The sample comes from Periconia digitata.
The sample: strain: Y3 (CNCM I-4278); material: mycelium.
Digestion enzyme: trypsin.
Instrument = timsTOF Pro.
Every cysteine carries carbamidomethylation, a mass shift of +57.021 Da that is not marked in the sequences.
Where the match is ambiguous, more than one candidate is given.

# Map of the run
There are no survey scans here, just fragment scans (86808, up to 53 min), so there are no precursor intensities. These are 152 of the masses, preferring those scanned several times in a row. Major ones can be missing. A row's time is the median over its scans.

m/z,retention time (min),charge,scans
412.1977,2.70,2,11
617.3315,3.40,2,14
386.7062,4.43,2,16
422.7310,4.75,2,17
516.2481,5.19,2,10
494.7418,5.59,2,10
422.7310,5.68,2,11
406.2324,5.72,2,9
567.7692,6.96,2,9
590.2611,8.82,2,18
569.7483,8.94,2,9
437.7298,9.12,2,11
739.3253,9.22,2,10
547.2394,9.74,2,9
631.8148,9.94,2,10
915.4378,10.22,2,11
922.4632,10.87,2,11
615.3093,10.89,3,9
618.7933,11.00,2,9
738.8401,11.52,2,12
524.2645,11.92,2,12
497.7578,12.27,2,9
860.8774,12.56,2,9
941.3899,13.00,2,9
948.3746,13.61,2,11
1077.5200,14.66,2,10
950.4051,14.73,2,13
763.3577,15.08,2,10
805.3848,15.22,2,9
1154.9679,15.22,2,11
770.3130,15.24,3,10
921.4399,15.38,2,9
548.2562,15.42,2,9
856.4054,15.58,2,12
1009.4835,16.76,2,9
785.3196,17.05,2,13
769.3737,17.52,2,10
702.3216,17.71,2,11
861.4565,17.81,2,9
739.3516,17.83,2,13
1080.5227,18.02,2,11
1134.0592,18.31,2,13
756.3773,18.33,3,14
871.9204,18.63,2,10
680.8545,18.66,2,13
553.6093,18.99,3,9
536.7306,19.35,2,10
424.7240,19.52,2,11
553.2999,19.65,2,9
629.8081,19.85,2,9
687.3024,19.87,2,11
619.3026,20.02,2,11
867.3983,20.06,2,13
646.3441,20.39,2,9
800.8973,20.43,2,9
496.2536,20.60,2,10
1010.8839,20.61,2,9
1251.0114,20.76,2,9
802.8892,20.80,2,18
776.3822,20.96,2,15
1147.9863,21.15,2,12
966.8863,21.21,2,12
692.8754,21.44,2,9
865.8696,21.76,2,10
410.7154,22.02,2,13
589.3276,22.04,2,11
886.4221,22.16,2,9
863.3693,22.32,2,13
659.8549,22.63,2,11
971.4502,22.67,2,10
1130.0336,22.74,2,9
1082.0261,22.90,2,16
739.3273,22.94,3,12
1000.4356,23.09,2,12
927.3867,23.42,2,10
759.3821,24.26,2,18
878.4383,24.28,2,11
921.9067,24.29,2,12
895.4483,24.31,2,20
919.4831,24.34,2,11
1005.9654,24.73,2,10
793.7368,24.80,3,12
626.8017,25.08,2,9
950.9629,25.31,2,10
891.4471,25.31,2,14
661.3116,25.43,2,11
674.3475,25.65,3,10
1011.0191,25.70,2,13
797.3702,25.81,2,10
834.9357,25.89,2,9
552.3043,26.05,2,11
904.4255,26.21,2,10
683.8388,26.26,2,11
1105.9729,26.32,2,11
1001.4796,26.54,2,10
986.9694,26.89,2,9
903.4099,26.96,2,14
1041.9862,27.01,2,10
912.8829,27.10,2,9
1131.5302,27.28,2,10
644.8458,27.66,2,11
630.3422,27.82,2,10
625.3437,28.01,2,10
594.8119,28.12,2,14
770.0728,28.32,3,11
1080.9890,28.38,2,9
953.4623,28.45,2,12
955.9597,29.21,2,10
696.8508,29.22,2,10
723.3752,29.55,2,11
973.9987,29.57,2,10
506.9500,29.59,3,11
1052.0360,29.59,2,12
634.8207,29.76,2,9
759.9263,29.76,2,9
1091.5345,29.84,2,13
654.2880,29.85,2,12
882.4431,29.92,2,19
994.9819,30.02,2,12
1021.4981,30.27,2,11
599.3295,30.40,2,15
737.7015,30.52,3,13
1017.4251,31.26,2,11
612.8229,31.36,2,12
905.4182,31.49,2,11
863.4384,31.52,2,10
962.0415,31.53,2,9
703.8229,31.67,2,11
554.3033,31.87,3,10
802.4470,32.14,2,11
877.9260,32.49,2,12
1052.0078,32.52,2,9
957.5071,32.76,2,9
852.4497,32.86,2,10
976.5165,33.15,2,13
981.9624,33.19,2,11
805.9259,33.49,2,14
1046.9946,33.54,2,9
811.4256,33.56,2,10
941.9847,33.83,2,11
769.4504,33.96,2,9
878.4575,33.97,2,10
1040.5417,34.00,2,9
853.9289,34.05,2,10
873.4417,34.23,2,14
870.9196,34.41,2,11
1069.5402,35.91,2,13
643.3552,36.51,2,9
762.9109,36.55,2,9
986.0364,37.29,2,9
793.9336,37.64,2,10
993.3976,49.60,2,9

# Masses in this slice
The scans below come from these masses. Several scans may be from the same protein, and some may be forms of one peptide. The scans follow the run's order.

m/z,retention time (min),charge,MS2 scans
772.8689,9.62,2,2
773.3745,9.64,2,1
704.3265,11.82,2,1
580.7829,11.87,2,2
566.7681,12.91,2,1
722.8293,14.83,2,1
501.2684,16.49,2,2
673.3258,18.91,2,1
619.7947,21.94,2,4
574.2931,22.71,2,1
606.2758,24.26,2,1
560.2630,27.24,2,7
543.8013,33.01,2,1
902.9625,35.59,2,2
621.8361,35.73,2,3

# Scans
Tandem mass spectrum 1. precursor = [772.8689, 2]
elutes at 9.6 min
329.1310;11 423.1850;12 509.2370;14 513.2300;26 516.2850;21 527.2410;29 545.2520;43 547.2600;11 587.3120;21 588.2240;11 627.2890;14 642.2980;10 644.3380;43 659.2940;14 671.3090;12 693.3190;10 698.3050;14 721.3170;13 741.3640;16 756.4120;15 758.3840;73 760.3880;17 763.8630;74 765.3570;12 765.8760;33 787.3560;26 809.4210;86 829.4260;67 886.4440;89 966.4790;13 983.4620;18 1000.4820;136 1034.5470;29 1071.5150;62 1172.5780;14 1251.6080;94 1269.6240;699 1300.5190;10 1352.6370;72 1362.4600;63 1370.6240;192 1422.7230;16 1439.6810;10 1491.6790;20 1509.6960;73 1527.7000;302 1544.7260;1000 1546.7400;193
Peptide: SSTPTANGANGANGVAR
How sure: 99%
Fragment ions: 516.2850 -> y5; 587.3120 -> y6; 644.3380 -> y7; 758.3840 -> y8; 829.4260 -> y9; 886.4440 -> y10; 1000.4820 -> y11; 1071.5150 -> y12; 1172.5780 -> y13; 1269.6240 -> y14; 545.2520 -> b6; 659.2940 -> b7; 787.3560 -> b9; 1370.6240 -> b16; 741.3640 -> y8-NH3; 983.4620 -> y11-NH3; 1251.6080 -> y14-H2O; 1352.6370 -> y15-H2O; 1439.6810 -> y16-H2O; 527.2410 -> b6-H2O; 698.3050 -> b8-H2O; 763.8630 -> precursor-H2O 2+; 1544.7260 -> precursor

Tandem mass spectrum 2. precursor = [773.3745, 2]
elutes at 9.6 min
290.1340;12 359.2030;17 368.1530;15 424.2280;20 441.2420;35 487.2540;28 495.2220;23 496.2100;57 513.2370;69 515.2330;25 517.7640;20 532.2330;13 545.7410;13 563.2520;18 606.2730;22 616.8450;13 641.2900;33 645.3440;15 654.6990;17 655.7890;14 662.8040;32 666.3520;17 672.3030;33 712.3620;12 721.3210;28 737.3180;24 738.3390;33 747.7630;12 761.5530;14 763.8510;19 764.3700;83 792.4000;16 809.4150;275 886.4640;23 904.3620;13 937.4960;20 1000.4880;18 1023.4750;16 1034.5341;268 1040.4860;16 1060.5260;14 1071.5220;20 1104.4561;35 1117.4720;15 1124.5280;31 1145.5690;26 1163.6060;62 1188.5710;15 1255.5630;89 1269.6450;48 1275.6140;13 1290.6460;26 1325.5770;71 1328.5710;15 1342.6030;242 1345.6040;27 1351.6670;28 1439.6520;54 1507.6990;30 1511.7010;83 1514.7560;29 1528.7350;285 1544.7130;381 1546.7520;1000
Peptide: SSTPTANGANGANGVAR as its M+1 isotope
How sure: 65%
Not ruled out: another sequence or form (35%)
Fragment ions: 886.4640 -> y10; 1000.4880 -> y11; 1071.5220 -> y12; 1269.6450 -> y14; 641.2900 -> b7-H2O; 764.3700 -> precursor-NH3 2+

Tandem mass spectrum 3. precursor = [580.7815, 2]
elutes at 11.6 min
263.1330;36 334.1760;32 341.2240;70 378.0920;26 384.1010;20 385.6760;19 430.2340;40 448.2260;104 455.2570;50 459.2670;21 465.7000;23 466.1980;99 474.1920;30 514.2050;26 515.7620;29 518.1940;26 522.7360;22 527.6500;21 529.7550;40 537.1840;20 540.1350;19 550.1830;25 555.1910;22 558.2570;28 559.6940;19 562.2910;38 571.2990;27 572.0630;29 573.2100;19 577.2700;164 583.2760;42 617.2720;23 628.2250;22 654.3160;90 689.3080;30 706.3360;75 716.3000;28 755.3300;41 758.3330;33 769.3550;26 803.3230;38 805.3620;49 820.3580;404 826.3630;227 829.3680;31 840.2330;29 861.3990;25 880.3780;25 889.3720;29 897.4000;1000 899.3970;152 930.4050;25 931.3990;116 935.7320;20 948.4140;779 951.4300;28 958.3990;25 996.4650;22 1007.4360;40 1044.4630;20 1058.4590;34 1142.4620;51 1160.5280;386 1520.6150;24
Peptide: LVQNEEAAMR
How sure: 99%
Fragment ions: 448.2260 -> y4; 577.2700 -> y5; 820.3580 -> y7; 948.4140 -> y8; 455.2570 -> b4; 803.3230 -> y7-NH3; 930.4050 -> y8-H2O; 931.3990 -> y8-NH3; 465.7000 -> y8-H2O 2+; 466.1980 -> y8-NH3 2+

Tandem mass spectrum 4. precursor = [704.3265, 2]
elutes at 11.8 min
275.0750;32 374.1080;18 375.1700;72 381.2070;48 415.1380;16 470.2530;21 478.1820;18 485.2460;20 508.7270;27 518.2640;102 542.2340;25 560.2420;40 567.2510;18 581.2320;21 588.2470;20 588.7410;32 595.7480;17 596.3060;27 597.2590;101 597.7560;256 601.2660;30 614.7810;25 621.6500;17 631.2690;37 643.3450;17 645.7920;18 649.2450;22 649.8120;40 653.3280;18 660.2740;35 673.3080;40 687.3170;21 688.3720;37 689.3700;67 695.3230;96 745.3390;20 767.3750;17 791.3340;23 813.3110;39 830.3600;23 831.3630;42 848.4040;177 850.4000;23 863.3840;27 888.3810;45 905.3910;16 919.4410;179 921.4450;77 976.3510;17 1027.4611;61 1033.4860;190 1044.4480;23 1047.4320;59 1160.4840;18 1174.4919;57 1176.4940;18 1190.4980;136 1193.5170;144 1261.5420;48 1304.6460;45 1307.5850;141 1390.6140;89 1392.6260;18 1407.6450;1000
Peptide: TLCNACGLHYAK
How sure: 99%
Fragment ions: 381.2070 -> y3; 518.2640 -> y4; 688.3720 -> y6; 848.4040 -> y7; 919.4410 -> y8; 1033.4860 -> y9; 1193.5170 -> y10; 597.2590 -> y10 2+; 375.1700 -> b3; 560.2420 -> b5; 1027.4611 -> b9; 1190.4980 -> b10; 595.7480 -> b10 2+; 1261.5420 -> b11; 631.2690 -> b11 2+; 831.3630 -> y7-NH3; 508.7270 -> y9-NH3 2+; 1176.4940 -> y10-NH3; 588.7410 -> y10-NH3 2+; 542.2340 -> b5-H2O; 695.3230 -> precursor-H2O 2+; 1407.6450 -> precursor; 485.2460 -> internal-LHYA

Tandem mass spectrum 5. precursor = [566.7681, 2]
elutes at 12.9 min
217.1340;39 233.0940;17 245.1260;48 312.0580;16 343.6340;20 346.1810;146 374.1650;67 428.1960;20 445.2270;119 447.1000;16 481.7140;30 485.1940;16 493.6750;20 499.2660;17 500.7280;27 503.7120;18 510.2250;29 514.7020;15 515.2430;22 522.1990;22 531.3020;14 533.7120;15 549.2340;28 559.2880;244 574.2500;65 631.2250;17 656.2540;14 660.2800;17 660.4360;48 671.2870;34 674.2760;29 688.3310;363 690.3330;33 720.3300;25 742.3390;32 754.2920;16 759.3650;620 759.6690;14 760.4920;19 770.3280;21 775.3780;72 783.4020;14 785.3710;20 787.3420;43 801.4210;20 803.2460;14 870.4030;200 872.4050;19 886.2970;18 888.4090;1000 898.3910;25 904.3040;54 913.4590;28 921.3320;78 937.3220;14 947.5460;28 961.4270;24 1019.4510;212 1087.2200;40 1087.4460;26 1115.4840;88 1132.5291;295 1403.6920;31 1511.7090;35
Peptide: LMEAENVGGGR
How sure: 99%
Fragment ions: 346.1810 -> y4; 559.2880 -> y6; 688.3310 -> y7; 759.3650 -> y8; 888.4090 -> y9; 1019.4510 -> y10; 510.2250 -> y10 2+; 245.1260 -> b2; 374.1650 -> b3; 574.2500 -> b5; 742.3390 -> y8-NH3; 870.4030 -> y9-H2O; 770.3280 -> b7-NH3; 217.1340 -> a2; 1132.5291 -> precursor

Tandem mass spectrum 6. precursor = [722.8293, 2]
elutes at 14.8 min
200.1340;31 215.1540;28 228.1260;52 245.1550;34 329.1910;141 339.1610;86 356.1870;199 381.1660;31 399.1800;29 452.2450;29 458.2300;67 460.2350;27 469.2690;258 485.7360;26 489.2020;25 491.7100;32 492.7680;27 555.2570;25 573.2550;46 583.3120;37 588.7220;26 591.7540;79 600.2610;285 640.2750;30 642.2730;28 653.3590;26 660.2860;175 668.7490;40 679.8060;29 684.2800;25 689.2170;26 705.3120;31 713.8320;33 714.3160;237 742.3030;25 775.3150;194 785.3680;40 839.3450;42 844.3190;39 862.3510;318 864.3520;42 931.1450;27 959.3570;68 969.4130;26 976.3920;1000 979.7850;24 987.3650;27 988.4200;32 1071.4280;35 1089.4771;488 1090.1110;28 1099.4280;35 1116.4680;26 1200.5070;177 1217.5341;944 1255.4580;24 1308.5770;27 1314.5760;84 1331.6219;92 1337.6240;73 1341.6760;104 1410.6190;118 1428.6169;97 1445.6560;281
Peptide: NIQLNSDSDEPGR
How sure: 99%
Fragment ions: 329.1910 -> y3; 458.2300 -> y4; 573.2550 -> y5; 660.2860 -> y6; 775.3150 -> y7; 862.3510 -> y8; 976.3920 -> y9; 1089.4771 -> y10; 1217.5341 -> y11; 356.1870 -> b3; 469.2690 -> b4; 583.3120 -> b5; 785.3680 -> b7; 1116.4680 -> b10; 555.2570 -> y5-H2O; 642.2730 -> y6-H2O; 844.3190 -> y8-H2O; 959.3570 -> y9-NH3; 1200.5070 -> y11-NH3; 600.2610 -> y11-H2O 2+; 339.1610 -> b3-NH3; 452.2450 -> b4-NH3; 969.4130 -> b9-H2O; 1099.4280 -> b10-NH3; 200.1340 -> a2; 713.8320 -> precursor-H2O 2+; 714.3160 -> precursor-NH3 2+

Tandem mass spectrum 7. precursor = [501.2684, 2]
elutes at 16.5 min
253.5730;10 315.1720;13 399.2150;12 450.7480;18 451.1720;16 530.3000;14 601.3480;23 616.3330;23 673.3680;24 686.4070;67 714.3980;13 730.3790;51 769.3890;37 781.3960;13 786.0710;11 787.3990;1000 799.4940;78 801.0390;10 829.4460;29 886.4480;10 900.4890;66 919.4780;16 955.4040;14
Peptide: TADLAGAINR
How sure: 80%
Not ruled out: another sequence or form (20%)
Fragment ions: 530.3000 -> y5; 601.3480 -> y6; 829.4460 -> y8; 900.4890 -> y9; 450.7480 -> y9 2+

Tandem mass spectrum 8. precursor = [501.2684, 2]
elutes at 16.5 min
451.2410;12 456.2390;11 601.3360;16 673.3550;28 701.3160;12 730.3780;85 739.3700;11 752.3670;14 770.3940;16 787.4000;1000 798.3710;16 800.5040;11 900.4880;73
Peptide: unassigned

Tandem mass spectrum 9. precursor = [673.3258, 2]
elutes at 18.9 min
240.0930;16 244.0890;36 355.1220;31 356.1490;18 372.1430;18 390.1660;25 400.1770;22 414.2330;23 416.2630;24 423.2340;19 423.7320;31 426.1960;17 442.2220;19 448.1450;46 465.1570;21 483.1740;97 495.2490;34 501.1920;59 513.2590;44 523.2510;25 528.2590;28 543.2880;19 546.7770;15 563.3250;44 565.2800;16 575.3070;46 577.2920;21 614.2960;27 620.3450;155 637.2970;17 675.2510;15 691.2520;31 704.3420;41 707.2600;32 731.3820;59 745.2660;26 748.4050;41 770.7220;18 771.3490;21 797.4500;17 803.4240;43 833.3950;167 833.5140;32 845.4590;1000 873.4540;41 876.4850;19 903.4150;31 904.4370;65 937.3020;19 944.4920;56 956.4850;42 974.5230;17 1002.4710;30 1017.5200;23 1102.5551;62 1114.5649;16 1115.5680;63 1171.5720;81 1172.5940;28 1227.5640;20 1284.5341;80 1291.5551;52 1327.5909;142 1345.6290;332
Peptide: ENEQPQGFLQR
How sure: 99%
Fragment ions: 416.2630 -> y3; 563.3250 -> y4; 620.3450 -> y5; 748.4050 -> y6; 845.4590 -> y7; 423.2340 -> y7 2+; 1102.5551 -> y9; 244.0890 -> b2; 501.1920 -> b4; 731.3820 -> y6-NH3; 956.4850 -> y8-NH3; 355.1220 -> b3-H2O; 483.1740 -> b4-H2O; 543.2880 -> internal-PQGFL

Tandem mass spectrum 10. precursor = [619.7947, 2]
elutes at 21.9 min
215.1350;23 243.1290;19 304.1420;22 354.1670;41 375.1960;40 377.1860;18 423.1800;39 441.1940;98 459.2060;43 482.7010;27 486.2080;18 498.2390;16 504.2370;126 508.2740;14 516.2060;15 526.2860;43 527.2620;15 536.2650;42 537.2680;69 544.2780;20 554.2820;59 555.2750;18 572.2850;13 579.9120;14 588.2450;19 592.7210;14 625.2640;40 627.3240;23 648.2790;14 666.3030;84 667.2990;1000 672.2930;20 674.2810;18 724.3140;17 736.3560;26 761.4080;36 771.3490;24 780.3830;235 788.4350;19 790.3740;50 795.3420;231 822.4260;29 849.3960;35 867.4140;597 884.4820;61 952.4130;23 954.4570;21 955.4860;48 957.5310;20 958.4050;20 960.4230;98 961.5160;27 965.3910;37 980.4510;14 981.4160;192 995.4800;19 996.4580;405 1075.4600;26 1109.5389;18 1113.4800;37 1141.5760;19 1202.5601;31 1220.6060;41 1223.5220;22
Peptide: ELESIYEAER
How sure: 99%
Fragment ions: 375.1960 -> y3; 504.2370 -> y4; 667.2990 -> y5; 780.3830 -> y6; 867.4140 -> y7; 996.4580 -> y8; 1109.5389 -> y9; 555.2750 -> y9 2+; 243.1290 -> b2; 459.2060 -> b4; 572.2850 -> b5; 849.3960 -> y7-H2O; 354.1670 -> b3-H2O; 441.1940 -> b4-H2O; 554.2820 -> b5-H2O; 215.1350 -> a2

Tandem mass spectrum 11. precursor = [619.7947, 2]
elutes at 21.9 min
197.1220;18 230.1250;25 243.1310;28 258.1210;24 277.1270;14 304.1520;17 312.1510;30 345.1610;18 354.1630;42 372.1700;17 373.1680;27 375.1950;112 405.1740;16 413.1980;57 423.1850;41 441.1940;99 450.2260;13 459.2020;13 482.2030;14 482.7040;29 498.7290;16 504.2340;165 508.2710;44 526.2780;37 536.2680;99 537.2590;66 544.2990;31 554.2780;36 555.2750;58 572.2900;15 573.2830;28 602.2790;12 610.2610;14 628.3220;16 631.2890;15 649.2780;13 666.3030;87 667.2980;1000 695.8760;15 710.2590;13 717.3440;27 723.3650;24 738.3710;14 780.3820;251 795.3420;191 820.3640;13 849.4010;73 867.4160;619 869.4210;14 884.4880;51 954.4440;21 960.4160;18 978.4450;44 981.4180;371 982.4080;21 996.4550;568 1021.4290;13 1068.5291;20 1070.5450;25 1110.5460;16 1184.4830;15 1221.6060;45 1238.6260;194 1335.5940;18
The same precursor as scan 10 and at about the same time. Recurring here: that scan's b5, y3, y4, y5, y6, y7, y8 and y9 2+.
Peptide: ELESIYEAER
How sure: 99%
Fragment ions: 375.1950 -> y3; 504.2340 -> y4; 667.2980 -> y5; 780.3820 -> y6; 867.4160 -> y7; 996.4550 -> y8; 498.7290 -> y8 2+; 555.2750 -> y9 2+; 243.1310 -> b2; 372.1700 -> b3; 459.2020 -> b4; 572.2900 -> b5; 649.2780 -> y5-H2O; 849.4010 -> y7-H2O; 978.4450 -> y8-H2O; 354.1630 -> b3-H2O; 441.1940 -> b4-H2O; 554.2780 -> b5-H2O; 717.3440 -> b6-H2O

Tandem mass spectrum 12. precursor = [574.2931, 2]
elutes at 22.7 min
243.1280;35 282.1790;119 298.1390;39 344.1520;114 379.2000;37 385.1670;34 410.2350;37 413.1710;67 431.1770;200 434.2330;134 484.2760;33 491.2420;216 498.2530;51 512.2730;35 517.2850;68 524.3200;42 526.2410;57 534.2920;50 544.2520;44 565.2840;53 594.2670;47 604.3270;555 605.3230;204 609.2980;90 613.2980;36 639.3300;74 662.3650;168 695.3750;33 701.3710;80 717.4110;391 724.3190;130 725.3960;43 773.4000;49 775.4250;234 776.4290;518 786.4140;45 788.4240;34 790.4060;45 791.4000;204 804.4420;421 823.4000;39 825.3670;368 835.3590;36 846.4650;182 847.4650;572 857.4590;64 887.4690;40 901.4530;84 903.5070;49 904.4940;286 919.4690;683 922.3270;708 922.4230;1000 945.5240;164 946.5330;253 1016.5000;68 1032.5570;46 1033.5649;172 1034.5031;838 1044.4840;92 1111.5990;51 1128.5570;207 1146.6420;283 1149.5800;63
Peptide: LDDSLLEQSK
How sure: 99%
Fragment ions: 491.2420 -> y4; 604.3270 -> y5; 717.4110 -> y6; 804.4420 -> y7; 919.4690 -> y8; 1034.5031 -> y9; 344.1520 -> b3; 431.1770 -> b4; 544.2520 -> b5; 901.4530 -> y8-H2O; 1016.5000 -> y9-H2O; 413.1710 -> b4-H2O; 526.2410 -> b5-H2O; 639.3300 -> b6-H2O; 565.2840 -> precursor-H2O 2+; 484.2760 -> internal-LLEQ
Further peaks fit a co-eluting peptide: ISVAGITSGNVK (2+), giving 605.3230 -> y6; 775.4250 -> y8; 846.4650 -> y9; 1032.5570 -> y11

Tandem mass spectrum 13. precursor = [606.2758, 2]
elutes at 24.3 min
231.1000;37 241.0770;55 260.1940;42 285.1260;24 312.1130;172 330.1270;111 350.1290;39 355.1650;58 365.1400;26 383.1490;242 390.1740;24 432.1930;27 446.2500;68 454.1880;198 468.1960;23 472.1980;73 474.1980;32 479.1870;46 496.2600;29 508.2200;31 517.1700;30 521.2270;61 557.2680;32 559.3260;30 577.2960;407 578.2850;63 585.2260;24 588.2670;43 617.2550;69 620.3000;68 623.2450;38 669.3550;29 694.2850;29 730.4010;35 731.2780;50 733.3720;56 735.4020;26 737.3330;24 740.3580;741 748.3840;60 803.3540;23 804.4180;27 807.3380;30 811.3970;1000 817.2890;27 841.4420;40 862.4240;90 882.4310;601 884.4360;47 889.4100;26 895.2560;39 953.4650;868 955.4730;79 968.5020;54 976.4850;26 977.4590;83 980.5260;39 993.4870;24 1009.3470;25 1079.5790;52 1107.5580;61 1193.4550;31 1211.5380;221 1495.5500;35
Peptide: EEAAAYMADLK
How sure: 99%
Fragment ions: 260.1940 -> y2; 577.2960 -> y5; 740.3580 -> y6; 811.3970 -> y7; 882.4310 -> y8; 953.4650 -> y9; 330.1270 -> b3; 472.1980 -> b5; 241.0770 -> b2-H2O; 312.1130 -> b3-H2O; 383.1490 -> b4-H2O; 454.1880 -> b5-H2O; 617.2550 -> b6-H2O

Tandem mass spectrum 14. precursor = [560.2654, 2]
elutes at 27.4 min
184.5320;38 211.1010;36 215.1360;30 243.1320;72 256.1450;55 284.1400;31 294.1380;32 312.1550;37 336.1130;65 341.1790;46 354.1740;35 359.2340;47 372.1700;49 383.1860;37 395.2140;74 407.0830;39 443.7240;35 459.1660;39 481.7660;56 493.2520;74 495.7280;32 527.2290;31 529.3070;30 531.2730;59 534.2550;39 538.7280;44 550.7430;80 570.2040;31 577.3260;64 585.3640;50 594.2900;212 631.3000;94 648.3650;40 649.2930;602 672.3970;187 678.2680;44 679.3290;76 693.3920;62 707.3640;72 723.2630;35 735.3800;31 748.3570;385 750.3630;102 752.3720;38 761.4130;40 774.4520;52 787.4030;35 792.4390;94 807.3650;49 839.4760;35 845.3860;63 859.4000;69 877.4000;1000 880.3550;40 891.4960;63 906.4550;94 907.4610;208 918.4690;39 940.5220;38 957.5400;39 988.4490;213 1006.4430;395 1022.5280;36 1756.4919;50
Peptide: LEEVDDMLR
How sure: 99%
Fragment ions: 649.2930 -> y5; 748.3570 -> y6; 877.4000 -> y7; 1006.4430 -> y8; 243.1320 -> b2; 372.1700 -> b3; 215.1360 -> a2; 459.1660 -> internal-EVDD

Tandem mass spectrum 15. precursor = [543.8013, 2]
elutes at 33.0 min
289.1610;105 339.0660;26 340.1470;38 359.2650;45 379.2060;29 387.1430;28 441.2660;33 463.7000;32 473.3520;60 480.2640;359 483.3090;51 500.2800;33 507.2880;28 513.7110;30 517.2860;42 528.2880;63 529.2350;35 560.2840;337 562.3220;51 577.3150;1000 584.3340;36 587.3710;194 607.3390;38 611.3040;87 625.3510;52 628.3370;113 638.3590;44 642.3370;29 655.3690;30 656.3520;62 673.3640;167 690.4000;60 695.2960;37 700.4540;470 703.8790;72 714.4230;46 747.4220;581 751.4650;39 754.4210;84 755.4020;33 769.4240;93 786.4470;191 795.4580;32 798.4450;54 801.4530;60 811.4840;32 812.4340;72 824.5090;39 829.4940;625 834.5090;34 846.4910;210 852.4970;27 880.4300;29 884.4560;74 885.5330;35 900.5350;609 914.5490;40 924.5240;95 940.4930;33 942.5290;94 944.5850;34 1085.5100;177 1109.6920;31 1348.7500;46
Peptide: DAAELDILVK
How sure: 95%
Fragment ions: 359.2650 -> y3; 587.3710 -> y5; 700.4540 -> y6; 829.4940 -> y7; 900.5350 -> y8; 387.1430 -> b4; 940.4930 -> b9; 811.4840 -> y7-H2O; 441.2660 -> internal-DILV
Further peaks fit a co-eluting peptide: LLGNFQLVGIPPAHR (3+), giving 480.2640 -> y4; 577.3150 -> y5; 673.3640 -> b6; 690.4000 -> y6; 747.4220 -> y7; 786.4470 -> b7; 846.4910 -> y8; 942.5290 -> b9

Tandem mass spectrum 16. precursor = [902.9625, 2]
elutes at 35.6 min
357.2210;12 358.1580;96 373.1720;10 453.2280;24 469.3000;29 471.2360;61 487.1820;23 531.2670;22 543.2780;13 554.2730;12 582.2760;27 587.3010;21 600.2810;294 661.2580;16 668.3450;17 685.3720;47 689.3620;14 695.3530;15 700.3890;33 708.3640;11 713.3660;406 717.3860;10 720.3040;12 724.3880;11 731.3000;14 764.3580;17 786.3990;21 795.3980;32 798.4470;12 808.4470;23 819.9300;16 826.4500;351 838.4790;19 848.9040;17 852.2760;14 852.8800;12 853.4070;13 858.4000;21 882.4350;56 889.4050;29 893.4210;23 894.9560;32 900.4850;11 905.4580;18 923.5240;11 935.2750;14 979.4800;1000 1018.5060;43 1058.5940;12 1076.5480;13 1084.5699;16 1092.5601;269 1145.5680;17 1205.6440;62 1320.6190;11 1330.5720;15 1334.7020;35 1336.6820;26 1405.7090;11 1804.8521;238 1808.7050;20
Peptide: DEIIEIIPSSYNNVAK
How sure: 99%
Fragment ions: 708.3640 -> y6; 795.3980 -> y7; 882.4350 -> y8; 979.4800 -> y9; 1092.5601 -> y10; 1205.6440 -> y11; 1334.7020 -> y12; 724.3880 -> y13 2+; 358.1580 -> b3; 471.2360 -> b4; 600.2810 -> b5; 713.3660 -> b6; 826.4500 -> b7; 453.2280 -> b4-H2O; 582.2760 -> b5-H2O; 695.3530 -> b6-H2O; 808.4470 -> b7-H2O; 685.3720 -> a6; 469.3000 -> internal-IIEI

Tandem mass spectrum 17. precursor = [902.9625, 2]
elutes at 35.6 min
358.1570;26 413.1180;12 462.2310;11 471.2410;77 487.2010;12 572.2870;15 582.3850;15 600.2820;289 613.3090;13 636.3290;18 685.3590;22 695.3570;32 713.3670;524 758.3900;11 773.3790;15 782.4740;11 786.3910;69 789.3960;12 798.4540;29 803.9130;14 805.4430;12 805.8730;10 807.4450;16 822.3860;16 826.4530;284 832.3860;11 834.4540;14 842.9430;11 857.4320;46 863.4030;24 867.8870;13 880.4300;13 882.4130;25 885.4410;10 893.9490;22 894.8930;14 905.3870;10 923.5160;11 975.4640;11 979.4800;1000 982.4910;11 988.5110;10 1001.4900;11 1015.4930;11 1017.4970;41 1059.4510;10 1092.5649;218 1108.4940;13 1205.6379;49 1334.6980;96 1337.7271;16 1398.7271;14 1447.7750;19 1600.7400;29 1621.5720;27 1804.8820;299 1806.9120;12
The same precursor as scan 16 and at about the same time. Recurring here: that scan's b4, b5, b6, b7, y9, y10, y11 and y12.
Peptide: DEIIEIIPSSYNNVAK
How sure: 90%
Fragment ions: 979.4800 -> y9; 1092.5649 -> y10; 1205.6379 -> y11; 1334.6980 -> y12; 1447.7750 -> y13; 358.1570 -> b3; 471.2410 -> b4; 600.2820 -> b5; 713.3670 -> b6; 826.4530 -> b7; 923.5160 -> b8; 695.3570 -> b6-H2O; 572.2870 -> a5; 798.4540 -> a7; 893.9490 -> precursor-H2O 2+

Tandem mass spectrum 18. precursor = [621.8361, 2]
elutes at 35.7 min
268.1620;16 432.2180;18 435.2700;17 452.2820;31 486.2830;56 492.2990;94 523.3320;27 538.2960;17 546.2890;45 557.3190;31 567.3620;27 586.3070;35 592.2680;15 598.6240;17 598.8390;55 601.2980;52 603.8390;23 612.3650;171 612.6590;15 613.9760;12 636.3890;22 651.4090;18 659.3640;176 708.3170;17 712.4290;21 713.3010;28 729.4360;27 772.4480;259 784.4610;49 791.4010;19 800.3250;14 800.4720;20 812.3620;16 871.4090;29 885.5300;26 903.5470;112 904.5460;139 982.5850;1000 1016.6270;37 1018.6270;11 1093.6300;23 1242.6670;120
Peptide: MEPIILELER
How sure: 99%
Fragment ions: 546.2890 -> y4; 659.3640 -> y5; 772.4480 -> y6; 885.5300 -> y7; 982.5850 -> y8; 1242.6670 -> precursor

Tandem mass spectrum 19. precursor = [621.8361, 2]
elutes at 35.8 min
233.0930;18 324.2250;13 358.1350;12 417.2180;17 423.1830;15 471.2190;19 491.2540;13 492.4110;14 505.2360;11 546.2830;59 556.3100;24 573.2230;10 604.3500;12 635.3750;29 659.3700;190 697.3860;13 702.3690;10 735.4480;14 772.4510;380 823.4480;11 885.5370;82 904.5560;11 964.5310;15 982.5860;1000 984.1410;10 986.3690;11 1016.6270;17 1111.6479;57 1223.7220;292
The same precursor as scan 18 and at about the same time. Shared peaks include that scan's y4, y5, y6, y7 and y8.
Peptide: MEPIILELER
How sure: 99%
Fragment ions: 546.2830 -> y4; 659.3700 -> y5; 772.4510 -> y6; 885.5370 -> y7; 982.5860 -> y8; 1111.6479 -> y9; 556.3100 -> y9 2+; 358.1350 -> b3; 471.2190 -> b4; 697.3860 -> b6; 233.0930 -> a2; 324.2250 -> internal-PII

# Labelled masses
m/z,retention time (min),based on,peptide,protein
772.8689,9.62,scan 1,SSTPTANGANGANGVAR,Uncharacterized protein (A0A9W4UGG6)
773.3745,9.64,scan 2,SSTPTANGANGANGVAR as its M+1 isotope (uncertain),"Uncharacterized protein (A0A9W4UGG6), if the peptide is right"
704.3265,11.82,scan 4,TLCNACGLHYAK,GATA-type domain-containing protein (A0A9W4U9W9)
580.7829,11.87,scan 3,LVQNEEAAMR,Uncharacterized protein (A0A9W4UGG6)
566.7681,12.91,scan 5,LMEAENVGGGR,Uncharacterized protein (A0A9W4UGG6)
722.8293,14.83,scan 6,NIQLNSDSDEPGR,Uncharacterized protein (A0A9W4UGG6)
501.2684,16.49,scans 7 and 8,TADLAGAINR (uncertain),-
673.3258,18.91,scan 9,ENEQPQGFLQR,Uncharacterized protein (A0A9W4UGG6)
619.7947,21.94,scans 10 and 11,ELESIYEAER,Uncharacterized protein (A0A9W4UGG6)
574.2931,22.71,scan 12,LDDSLLEQSK,Uncharacterized protein (A0A9W4UGG6)
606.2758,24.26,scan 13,EEAAAYMADLK,Uncharacterized protein (A0A9W4UGG6)
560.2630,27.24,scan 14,LEEVDDMLR,GATA-type domain-containing protein (A0A9W4U9W9)
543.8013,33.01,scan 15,DAAELDILVK,Small ribosomal subunit protein uS10m (A0A9W4XUE8)
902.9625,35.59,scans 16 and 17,DEIIEIIPSSYNNVAK,6-phosphofructo-2-kinase domain-containing protein (A0A9W4XL92)
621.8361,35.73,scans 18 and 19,MEPIILELER,6-phosphofructo-2-kinase domain-containing protein (A0A9W4XL92)

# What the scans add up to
- Scans 1, 3, 5, 6, 9, 10, 11, 12 and 13: 8 peptides of Uncharacterized protein (PDIGIT_LOCUS8572, A0A9W4UGG6). These scans cover residues 37-53, 99-109, 133-142, 170-179, 211-223, 288-298, 438-448 and 619-628 of its 665 residues. Scan 2 may belong here too.
- Scans 4 and 14: 2 peptides of GATA-type domain-containing protein (PDIGIT_LOCUS5363, A0A9W4U9W9). These scans cover residues 347-355 and 450-461 of its 489 residues.
- Scans 16, 17, 18 and 19: 2 peptides of 6-phosphofructo-2-kinase domain-containing protein (PDIGIT_LOCUS5688, A0A9W4XL92). These scans cover residues 406-415 and 452-467 of its 535 residues.